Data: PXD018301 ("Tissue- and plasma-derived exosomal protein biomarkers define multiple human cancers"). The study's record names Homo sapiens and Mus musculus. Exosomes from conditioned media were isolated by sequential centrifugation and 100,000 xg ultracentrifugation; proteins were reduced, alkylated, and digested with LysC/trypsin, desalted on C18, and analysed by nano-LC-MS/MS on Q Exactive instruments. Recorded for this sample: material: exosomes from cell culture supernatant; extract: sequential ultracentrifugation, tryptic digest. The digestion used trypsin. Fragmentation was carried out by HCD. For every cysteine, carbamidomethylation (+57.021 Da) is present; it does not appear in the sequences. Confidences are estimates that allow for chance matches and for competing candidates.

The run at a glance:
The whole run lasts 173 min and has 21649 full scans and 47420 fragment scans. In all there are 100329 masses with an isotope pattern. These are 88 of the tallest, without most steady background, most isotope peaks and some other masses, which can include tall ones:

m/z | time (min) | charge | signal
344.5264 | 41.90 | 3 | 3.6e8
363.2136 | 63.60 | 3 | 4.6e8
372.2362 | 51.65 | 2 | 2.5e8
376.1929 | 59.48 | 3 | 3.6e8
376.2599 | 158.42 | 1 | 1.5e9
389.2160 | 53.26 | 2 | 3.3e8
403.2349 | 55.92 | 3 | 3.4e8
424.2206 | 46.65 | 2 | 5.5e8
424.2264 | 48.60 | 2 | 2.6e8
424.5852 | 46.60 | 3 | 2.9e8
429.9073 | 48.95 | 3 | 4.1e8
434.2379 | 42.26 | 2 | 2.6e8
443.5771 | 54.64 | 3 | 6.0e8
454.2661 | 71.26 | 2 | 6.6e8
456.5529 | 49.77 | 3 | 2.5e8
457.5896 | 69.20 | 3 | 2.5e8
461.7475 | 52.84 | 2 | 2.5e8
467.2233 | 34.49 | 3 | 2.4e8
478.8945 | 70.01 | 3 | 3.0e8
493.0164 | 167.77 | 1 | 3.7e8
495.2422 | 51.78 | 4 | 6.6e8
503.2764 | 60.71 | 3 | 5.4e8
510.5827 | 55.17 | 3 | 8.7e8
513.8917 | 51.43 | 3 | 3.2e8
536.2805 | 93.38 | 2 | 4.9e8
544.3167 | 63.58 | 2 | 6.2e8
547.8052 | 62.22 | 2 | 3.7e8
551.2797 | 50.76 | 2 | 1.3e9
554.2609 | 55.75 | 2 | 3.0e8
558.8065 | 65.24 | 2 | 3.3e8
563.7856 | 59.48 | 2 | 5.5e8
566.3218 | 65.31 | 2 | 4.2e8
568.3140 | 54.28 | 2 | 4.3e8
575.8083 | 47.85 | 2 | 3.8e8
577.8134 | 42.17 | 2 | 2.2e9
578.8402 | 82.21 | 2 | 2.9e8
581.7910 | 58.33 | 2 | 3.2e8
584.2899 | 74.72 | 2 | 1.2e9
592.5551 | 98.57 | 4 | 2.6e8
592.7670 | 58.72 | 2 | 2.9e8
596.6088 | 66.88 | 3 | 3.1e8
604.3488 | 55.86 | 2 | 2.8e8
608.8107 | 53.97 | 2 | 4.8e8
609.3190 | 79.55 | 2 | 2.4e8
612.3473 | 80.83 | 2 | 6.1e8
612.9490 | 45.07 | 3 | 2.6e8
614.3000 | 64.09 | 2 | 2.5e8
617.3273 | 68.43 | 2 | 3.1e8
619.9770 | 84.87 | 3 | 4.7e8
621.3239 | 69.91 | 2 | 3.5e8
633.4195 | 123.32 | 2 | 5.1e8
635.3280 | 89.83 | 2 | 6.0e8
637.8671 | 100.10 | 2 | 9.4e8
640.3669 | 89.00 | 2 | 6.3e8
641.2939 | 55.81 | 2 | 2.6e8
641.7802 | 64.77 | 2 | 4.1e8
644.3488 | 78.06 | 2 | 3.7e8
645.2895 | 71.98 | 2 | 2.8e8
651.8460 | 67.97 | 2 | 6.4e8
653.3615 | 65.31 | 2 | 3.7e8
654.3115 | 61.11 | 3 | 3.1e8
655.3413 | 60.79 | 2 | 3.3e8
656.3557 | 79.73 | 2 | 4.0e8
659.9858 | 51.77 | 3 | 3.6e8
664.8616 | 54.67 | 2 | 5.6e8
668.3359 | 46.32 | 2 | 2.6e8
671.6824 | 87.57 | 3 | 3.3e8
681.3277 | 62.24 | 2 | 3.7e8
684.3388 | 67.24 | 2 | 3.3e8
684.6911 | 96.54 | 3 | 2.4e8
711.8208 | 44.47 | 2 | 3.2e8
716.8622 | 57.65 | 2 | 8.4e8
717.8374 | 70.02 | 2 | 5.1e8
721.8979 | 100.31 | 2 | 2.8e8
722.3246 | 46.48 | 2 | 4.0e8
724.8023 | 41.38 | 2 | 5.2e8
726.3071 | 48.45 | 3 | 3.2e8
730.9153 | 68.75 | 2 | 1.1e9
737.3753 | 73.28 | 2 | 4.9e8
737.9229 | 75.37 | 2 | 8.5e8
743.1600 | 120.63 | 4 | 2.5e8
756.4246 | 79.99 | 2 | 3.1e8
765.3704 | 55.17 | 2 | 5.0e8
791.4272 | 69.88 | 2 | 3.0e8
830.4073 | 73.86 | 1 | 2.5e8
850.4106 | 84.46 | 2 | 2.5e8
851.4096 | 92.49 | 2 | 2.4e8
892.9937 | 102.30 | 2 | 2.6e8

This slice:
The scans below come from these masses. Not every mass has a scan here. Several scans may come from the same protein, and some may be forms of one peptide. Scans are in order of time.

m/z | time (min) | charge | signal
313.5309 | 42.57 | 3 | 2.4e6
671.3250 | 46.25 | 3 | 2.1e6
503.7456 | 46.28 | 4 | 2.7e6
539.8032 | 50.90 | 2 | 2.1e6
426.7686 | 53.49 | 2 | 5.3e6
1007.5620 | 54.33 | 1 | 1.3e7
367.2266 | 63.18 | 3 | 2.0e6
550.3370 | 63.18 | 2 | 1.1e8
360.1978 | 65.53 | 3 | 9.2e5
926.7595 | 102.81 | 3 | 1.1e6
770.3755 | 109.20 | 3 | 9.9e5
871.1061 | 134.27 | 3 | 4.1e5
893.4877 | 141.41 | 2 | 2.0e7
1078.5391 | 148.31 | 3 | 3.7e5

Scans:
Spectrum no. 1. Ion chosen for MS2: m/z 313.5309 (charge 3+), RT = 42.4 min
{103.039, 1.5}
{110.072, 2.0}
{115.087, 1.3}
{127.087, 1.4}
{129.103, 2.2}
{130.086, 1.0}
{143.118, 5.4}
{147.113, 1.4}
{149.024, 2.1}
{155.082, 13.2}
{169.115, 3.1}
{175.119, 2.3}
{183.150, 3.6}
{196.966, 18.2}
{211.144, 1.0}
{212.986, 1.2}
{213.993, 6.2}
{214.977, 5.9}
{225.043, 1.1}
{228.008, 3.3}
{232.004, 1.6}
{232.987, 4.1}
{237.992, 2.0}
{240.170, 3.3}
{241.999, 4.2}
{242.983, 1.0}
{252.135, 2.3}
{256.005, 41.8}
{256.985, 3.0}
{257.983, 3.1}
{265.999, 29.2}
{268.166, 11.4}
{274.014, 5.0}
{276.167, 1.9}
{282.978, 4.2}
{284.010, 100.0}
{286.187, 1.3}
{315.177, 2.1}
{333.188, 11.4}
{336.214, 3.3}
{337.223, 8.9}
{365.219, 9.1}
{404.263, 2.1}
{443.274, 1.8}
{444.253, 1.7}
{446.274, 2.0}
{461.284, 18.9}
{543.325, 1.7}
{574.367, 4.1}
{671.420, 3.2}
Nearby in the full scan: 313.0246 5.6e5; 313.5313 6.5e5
What each peak is: 147.11 y1, 404.26 y3, 461.28 y4, 574.37 y5, 671.42 y6, 336.21 y6(2+), 155.08 b2, 268.17 b3, 365.22 b4, 129.10 y1-H2O, 130.09 y1-NH3, 286.19 y2-NH3, 443.27 y4-H2O, 444.25 y4-NH3, 127.09 a2, 240.17 a3, 337.22 a4, 315.18 internal GTR
Top hit: PGIPIGTRK
Chance of being right: 0.99
From: Complement factor B (CFB, P00751)

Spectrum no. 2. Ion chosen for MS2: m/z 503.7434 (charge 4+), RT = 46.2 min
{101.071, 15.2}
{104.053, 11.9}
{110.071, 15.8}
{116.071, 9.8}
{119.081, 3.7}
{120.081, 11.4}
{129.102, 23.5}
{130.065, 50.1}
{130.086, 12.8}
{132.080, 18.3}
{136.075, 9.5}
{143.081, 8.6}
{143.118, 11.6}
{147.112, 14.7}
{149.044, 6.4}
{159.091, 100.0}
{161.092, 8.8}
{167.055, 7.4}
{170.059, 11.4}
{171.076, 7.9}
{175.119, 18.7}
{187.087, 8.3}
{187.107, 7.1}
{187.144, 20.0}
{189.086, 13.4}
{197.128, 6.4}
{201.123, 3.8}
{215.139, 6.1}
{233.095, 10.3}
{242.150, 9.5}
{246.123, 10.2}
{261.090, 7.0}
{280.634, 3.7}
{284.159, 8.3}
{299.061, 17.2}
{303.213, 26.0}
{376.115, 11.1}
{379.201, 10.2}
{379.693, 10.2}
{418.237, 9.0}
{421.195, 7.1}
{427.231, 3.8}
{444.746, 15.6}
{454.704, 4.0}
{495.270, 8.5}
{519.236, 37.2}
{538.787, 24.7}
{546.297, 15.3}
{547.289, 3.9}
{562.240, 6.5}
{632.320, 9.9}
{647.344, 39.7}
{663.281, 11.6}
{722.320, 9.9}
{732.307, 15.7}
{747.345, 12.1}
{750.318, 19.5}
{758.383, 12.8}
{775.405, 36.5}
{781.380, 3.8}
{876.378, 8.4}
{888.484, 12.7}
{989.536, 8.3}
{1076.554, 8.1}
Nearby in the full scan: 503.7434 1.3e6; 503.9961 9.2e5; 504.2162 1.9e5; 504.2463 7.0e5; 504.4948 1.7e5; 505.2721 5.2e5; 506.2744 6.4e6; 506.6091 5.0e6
What each peak is: 147.11 y1, 775.41 y6, 888.48 y7, 444.75 y7(2+), 989.54 y8, 495.27 y8(2+), 1076.55 y9, 538.79 y9(2+), 663.28 b6, 750.32 b7, 129.10 y1-H2O, 130.09 y1-NH3, 187.09 y3-NH3(2+), 758.38 y6-NH3, 379.20 y6-H2O(2+), 379.69 y6-NH3(2+), 732.31 b7-H2O, 101.07 imm(Q), 159.09 imm(W)
Top hit: TCRSTGSWSTLKT[+27.9949]QDQK
Chance of being right: 0.35
Runners-up: something else (prob. 0.65)
From: Complement factor B (CFB, P00751), if the peptide is right

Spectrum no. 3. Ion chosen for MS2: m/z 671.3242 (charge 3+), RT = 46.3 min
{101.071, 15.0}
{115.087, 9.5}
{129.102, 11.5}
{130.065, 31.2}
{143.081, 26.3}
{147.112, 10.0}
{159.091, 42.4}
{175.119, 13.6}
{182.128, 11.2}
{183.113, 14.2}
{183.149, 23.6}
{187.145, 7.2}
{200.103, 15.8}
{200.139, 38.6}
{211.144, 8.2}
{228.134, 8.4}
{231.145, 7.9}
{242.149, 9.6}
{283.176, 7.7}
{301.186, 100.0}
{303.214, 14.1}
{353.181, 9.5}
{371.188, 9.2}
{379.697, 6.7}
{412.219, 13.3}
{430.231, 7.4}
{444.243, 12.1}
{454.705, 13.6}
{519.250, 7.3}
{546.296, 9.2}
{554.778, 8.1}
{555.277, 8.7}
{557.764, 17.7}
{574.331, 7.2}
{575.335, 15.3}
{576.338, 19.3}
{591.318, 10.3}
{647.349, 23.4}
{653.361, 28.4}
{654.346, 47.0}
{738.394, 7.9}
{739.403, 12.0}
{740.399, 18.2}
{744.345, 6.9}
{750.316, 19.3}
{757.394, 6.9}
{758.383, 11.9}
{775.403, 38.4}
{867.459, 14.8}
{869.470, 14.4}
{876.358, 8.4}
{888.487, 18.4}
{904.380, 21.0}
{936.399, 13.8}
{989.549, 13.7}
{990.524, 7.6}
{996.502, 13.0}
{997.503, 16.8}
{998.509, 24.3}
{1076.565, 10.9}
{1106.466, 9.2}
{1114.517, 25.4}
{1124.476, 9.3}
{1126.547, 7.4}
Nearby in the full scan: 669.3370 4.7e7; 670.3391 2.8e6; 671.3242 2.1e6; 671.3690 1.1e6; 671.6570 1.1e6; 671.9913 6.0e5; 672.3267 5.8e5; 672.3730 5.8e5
What each peak is: 147.11 y1, 775.40 y6, 888.49 y7, 1076.57 y9, 750.32 b7, 936.40 b8, 1124.48 b10, 129.10 y1-H2O, 757.39 y6-H2O, 1106.47 b10-H2O, 101.07 imm(Q), 159.09 imm(W)
Top hit: TCRSTGSWSTLK[+27.9949]TQDQK
Chance of being right: 0.25
Runners-up: TCRSTGSWSTLKT[+27.9949]QDQK (prob. 0.10); something else (prob. 0.65)
From: Complement factor B (CFB, P00751), if the peptide is right

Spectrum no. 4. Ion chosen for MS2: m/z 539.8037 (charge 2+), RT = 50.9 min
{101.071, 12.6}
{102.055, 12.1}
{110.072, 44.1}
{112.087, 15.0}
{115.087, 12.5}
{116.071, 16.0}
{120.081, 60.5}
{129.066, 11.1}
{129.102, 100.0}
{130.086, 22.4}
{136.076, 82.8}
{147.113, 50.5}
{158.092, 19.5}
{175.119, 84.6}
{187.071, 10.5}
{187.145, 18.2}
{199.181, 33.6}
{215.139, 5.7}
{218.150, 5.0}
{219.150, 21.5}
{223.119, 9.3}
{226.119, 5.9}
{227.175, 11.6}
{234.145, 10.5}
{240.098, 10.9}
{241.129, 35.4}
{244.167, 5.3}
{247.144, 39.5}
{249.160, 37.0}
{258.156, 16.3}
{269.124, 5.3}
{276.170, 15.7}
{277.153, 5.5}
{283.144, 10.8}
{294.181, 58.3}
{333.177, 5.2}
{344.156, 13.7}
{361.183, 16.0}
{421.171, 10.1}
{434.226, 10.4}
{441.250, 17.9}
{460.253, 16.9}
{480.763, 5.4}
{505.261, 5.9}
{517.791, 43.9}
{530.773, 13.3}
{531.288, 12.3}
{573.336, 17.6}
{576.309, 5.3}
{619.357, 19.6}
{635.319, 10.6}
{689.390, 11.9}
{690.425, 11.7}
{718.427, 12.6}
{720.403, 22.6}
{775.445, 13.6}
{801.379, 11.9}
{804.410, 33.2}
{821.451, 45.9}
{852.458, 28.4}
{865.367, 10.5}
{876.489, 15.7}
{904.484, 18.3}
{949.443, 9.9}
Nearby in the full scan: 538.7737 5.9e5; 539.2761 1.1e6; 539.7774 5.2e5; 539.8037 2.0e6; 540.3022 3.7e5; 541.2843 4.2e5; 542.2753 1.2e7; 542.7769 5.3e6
What each peak is: 175.12 y1, 361.18 y3, 460.25 y4, 573.34 y5, 720.40 y6, 821.45 y7, 258.16 b2, 619.36 b5, 718.43 b6, 775.45 b7, 904.48 b8, 158.09 y1-NH3, 344.16 y3-NH3, 480.76 y8-NH3(2+), 241.13 b2-NH3, 690.43 a6, 876.49 a8, 531.29 prec-NH3(2+), 102.06 imm(E), 112.09 imm(R-NH3), 120.08 imm(F)
Top hit: TRTFLVGER
Chance of being right: 0.99
From: Elongation factor 1-gamma (EEF1G, P26641)
Further peaks fit a co-eluting peptide: YLAEVATGEK (2+), giving 147.11 y1, 277.15 b2, 333.18 y3, 434.23 y4, 505.26 y5, 804.41 y8

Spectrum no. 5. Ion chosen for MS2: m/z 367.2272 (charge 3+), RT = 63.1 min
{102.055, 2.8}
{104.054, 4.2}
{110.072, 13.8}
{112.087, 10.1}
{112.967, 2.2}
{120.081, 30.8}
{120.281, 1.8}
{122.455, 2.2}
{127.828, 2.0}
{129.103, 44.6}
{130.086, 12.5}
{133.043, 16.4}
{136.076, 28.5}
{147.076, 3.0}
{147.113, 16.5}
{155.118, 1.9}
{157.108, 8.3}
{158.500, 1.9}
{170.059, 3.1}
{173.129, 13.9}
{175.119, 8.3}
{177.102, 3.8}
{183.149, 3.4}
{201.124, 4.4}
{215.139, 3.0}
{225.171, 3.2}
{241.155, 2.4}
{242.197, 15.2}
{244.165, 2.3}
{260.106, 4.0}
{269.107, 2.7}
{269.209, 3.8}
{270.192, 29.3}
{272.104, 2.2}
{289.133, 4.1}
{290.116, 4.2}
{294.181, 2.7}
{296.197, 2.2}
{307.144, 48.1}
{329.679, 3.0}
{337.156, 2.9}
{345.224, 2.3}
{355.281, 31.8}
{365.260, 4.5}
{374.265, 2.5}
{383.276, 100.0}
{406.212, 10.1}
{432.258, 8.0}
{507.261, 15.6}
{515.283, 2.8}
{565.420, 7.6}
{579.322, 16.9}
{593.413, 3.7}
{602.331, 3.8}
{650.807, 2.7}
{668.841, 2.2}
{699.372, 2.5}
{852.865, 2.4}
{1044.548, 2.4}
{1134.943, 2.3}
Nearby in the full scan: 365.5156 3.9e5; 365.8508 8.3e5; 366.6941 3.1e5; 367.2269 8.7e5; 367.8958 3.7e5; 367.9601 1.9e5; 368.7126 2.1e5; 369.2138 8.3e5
What each peak is: 147.11 y1, 307.14 y2, 406.21 y3, 507.26 y4, 270.19 b2, 383.28 b3, 593.41 b5, 129.10 y1-H2O, 130.09 y1-NH3, 289.13 y2-H2O, 290.12 y2-NH3, 602.33 y5-H2O, 242.20 a2, 355.28 a3, 565.42 a5, 173.13 internal TV-CO, 201.12 internal TV, 215.14 internal LT, 260.11 internal VC, 112.09 imm(R-NH3), 133.04 imm(C(cam))
Top hit: RILPLTVCK
Chance of being right: 0.99
From: Complement component C7 (C7, P10643)

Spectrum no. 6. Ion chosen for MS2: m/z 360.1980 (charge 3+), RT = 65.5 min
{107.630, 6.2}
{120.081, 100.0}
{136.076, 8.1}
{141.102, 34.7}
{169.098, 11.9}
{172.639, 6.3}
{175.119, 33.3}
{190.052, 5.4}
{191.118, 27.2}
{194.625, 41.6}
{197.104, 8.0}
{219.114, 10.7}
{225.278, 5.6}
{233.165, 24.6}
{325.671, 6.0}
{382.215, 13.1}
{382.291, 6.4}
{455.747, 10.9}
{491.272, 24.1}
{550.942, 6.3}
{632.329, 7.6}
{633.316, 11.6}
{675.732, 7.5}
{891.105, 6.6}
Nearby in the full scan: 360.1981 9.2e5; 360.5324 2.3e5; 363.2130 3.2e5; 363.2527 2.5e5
What each peak is: 175.12 y1, 194.63 y3(2+), 325.67 y5(2+), 382.22 y6(2+), 455.75 y7(2+), 491.27 y8(2+), 169.10 b2, 632.33 y5-H2O, 633.32 y5-NH3, 141.10 a2, 191.12 internal AF-CO, 219.11 internal AF, 120.08 imm(F)
Top hit: PAFIFDGRR
Chance of being right: 0.99
From: UDP-glucose 6-dehydrogenase (UGDH, O60701)

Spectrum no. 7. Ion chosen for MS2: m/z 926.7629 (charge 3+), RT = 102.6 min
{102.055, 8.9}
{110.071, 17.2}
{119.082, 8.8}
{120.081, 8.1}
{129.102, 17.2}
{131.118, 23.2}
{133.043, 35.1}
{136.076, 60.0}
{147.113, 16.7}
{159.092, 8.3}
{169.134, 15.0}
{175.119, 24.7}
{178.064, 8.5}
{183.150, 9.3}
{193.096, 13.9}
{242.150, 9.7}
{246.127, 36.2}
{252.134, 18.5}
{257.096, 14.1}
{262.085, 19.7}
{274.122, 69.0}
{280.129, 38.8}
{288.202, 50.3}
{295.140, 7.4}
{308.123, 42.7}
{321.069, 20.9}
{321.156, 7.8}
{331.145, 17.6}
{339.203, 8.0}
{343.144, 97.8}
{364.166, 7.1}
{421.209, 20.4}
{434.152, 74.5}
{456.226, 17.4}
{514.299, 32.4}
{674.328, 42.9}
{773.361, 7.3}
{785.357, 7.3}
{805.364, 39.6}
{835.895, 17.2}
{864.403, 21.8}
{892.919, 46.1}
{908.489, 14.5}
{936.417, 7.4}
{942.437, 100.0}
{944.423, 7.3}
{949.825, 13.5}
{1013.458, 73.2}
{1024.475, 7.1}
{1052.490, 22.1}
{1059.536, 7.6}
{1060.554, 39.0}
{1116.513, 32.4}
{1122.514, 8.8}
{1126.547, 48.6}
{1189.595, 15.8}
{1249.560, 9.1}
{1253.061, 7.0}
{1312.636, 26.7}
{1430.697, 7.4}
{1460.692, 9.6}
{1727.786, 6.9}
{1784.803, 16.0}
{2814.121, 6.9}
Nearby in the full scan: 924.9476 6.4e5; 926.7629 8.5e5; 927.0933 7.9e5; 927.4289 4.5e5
What each peak is: 175.12 y1, 288.20 y2, 514.30 y4, 674.33 y5, 805.36 y6, 942.44 y7, 1013.46 y8, 1126.55 y9, 1312.64 y11, 835.90 y14(2+), 1727.79 y15, 864.40 y15(2+), 1784.80 y16, 892.92 y16(2+), 1052.49 y19(2+), 1116.51 y21(2+), 1253.06 y23(2+), 274.12 b2, 434.15 b3, 246.13 a2, 242.15 internal IGA, 262.09 internal TC, 321.07 internal CC, 331.15 internal CIG, 102.06 imm(E), 110.07 imm(H), 133.04 imm(C(cam)), 136.08 imm(Y)
Top hit: ICCIGAGYVGGPTCSVIAHMCPEIR
Chance of being right: 0.99
From: UDP-glucose 6-dehydrogenase (UGDH, O60701)

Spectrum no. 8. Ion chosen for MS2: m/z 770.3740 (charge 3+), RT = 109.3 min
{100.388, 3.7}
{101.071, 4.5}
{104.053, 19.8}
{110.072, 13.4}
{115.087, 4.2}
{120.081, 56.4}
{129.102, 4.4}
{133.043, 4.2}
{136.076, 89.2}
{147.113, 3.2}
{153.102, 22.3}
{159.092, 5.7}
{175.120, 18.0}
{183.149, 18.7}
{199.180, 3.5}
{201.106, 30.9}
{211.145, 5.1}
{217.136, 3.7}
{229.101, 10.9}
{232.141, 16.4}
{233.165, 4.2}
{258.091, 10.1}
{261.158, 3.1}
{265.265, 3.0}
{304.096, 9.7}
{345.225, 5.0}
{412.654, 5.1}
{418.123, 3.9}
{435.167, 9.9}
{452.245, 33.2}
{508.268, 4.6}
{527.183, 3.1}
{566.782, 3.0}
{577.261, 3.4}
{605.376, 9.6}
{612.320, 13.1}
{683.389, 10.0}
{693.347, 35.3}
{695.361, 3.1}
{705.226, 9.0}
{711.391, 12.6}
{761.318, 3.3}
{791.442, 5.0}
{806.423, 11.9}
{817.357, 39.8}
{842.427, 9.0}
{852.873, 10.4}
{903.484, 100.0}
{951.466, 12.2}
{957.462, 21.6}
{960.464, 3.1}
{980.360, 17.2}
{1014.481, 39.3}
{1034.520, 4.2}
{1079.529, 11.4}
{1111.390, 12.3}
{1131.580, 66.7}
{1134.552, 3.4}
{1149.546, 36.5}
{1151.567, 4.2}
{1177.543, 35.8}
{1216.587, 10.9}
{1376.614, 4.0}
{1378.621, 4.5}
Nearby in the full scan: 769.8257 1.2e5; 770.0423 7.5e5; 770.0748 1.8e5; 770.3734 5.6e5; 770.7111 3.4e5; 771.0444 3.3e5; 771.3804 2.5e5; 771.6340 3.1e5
What each peak is: 175.12 y1, 508.27 y3, 693.35 y5, 806.42 y6, 903.48 y7, 452.25 y7(2+), 1034.52 y8, 1131.58 y9, 612.32 b5, 711.39 b6, 842.43 b7, 957.46 b8, 1014.48 b9, 1177.54 b10, 120.08 b2-NH3(2+), 1149.55 a10, 183.15 internal PI-CO, 201.11 internal PM-CO, 211.15 internal PI, 229.10 internal PM, 304.10 internal MDG, 101.07 imm(Q), 104.05 imm(M), 136.08 imm(Y), 159.09 imm(W)
Top hit: VRNNQVMDGYPMPIGQFWR at M+1
Chance of being right: 0.99
From: Matrix metalloproteinase-14 (MMP14, P50281)

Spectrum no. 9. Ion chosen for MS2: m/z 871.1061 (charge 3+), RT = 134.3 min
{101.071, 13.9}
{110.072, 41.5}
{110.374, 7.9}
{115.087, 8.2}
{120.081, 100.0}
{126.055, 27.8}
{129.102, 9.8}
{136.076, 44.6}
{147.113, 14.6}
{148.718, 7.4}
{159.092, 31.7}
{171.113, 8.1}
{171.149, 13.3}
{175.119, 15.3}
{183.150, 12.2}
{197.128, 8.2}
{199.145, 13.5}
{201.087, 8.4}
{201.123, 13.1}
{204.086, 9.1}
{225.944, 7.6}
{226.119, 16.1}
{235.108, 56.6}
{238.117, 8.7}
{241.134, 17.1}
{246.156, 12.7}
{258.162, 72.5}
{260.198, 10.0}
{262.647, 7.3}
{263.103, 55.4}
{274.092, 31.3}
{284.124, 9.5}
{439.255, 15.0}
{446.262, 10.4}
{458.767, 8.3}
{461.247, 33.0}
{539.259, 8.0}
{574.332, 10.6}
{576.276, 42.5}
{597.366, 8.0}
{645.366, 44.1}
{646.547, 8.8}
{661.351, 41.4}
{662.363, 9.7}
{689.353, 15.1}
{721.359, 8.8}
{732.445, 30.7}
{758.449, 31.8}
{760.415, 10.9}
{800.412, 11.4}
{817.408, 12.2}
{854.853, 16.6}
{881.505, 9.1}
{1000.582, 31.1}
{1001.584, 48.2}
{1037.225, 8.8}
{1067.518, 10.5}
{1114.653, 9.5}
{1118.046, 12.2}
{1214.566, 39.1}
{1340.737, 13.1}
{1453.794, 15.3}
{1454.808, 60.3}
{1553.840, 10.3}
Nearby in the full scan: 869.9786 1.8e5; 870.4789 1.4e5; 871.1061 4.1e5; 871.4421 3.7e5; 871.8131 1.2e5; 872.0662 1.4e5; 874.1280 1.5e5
What each peak is: 175.12 y1, 246.16 y2, 576.28 y6, 689.35 y7, 817.41 y8, 1067.52 y10, 1214.57 y11, 263.10 b2, 1118.05 b21(2+), 235.11 a2, 101.07 imm(Q), 110.07 imm(H), 120.08 imm(F), 136.08 imm(Y)
Top hit: DFISLGLQDGHLVFSYQLGSGEAR at M+2
Chance of being right: 0.85
Runners-up: something else (prob. 0.15)
From: Basement membrane-specific heparan sulfate proteoglycan core protein (Hspg2, Q05793, Mus musculus)

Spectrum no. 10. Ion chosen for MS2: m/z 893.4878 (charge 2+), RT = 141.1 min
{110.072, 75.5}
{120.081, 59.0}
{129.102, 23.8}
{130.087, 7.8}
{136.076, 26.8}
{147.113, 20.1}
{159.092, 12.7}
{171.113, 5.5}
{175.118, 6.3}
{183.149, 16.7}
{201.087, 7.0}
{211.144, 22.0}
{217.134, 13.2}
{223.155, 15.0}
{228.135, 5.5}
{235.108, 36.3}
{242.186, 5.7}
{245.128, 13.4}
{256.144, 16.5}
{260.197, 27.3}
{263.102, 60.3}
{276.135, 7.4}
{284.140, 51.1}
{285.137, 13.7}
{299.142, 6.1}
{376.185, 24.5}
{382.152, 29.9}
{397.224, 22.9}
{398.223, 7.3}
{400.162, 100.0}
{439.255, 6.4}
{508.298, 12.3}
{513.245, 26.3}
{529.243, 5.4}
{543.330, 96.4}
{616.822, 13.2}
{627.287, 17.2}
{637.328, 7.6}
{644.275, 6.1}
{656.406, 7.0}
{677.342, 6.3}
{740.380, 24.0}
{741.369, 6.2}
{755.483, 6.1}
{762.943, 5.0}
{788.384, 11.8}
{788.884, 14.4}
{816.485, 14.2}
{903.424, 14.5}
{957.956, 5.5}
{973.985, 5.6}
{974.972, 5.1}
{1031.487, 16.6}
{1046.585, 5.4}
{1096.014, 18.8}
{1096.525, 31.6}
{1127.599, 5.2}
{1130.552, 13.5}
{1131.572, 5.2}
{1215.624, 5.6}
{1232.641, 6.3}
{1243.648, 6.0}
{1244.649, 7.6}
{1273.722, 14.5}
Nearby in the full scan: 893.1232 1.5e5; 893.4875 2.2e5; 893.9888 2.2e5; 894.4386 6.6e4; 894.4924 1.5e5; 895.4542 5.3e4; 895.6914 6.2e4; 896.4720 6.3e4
What each peak is: no ion series assigned
Top hit: no confident match

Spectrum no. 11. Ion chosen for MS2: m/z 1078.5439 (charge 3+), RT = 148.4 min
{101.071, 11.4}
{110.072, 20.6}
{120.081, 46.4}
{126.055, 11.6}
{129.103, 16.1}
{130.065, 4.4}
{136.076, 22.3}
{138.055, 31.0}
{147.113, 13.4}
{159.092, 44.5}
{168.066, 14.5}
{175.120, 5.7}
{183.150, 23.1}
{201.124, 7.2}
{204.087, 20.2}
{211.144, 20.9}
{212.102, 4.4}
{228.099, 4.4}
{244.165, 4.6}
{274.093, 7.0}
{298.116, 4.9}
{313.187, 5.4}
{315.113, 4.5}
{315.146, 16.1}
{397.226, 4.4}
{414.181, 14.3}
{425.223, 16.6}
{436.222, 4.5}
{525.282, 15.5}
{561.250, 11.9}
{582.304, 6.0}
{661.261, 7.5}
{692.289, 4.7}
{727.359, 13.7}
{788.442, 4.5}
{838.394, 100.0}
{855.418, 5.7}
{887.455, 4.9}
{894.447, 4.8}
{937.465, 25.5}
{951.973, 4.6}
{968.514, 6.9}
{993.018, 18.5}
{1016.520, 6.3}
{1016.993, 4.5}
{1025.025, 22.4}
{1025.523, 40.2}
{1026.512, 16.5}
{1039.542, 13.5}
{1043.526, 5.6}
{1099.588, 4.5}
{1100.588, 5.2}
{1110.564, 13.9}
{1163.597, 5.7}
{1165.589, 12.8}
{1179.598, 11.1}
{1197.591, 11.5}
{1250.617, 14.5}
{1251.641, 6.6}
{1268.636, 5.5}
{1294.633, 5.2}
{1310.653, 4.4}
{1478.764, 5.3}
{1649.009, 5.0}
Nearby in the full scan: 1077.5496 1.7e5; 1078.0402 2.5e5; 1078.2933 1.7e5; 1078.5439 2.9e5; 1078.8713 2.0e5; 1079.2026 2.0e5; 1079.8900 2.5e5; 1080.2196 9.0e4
What each peak is: 147.11 y1, 425.22 y3, 838.39 y7, 937.47 y8, 1165.59 y10, 1294.63 y11, 727.36 b6, 855.42 b8, 968.51 b9, 1039.54 b10, 1110.56 b11, 1197.59 b12, 1268.64 b13, 1478.76 b15, 129.10 y1-H2O, 1179.60 b12-H2O, 1250.62 b13-H2O, 1026.51 b19-NH3(2+), 183.15 internal PI-CO, 211.14 internal PI, 313.19 internal GALA, 315.11 internal PCG, 315.15 internal WQ, 397.23 internal PIW, 414.18 internal VPCG, 525.28 internal PIWQ, 561.25 internal PCGVF, 692.29 internal PCGVFM, 101.07 imm(Q), 110.07 imm(H), 120.08 imm(F), 136.08 imm(Y), 159.09 imm(W)
Top hit: YPHMVVGALAASAPIWQFEDLVPCGVFMK
Chance of being right: 0.90
From: Lysosomal Pro-X carboxypeptidase (PRCP, P42785)

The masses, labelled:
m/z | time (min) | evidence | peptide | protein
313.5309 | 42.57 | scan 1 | PGIPIGTRK | CFB
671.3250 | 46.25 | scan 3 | TCRSTGSWSTLK[+27.9949]TQDQK (only a guess) | CFB, if the peptide is right
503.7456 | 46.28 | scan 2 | TCRSTGSWSTLKT[+27.9949]QDQK (only a guess) | CFB, if the peptide is right
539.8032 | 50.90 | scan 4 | TRTFLVGER | EEF1G
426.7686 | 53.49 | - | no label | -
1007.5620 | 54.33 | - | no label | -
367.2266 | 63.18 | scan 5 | RILPLTVCK | C7
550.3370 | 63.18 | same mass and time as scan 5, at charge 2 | RILPLTVCK | C7
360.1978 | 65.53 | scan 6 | PAFIFDGRR | UGDH
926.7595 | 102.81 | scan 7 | ICCIGAGYVGGPTCSVIAHMCPEIR | UGDH
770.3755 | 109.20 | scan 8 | VRNNQVMDGYPMPIGQFWR at M+1 | MMP14
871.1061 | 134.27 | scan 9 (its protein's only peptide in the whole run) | DFISLGLQDGHLVFSYQLGSGEAR at M+2 | Hspg2 (rests on one peptide)
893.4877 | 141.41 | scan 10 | no label | -
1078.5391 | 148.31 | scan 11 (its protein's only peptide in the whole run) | YPHMVVGALAASAPIWQFEDLVPCGVFMK | PRCP (rests on one peptide)

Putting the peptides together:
- Scans 6 and 7: 2 peptides of UDP-glucose 6-dehydrogenase (UGDH, O60701). These scans cover residues 7-31 and 435-443 of its 494 residues.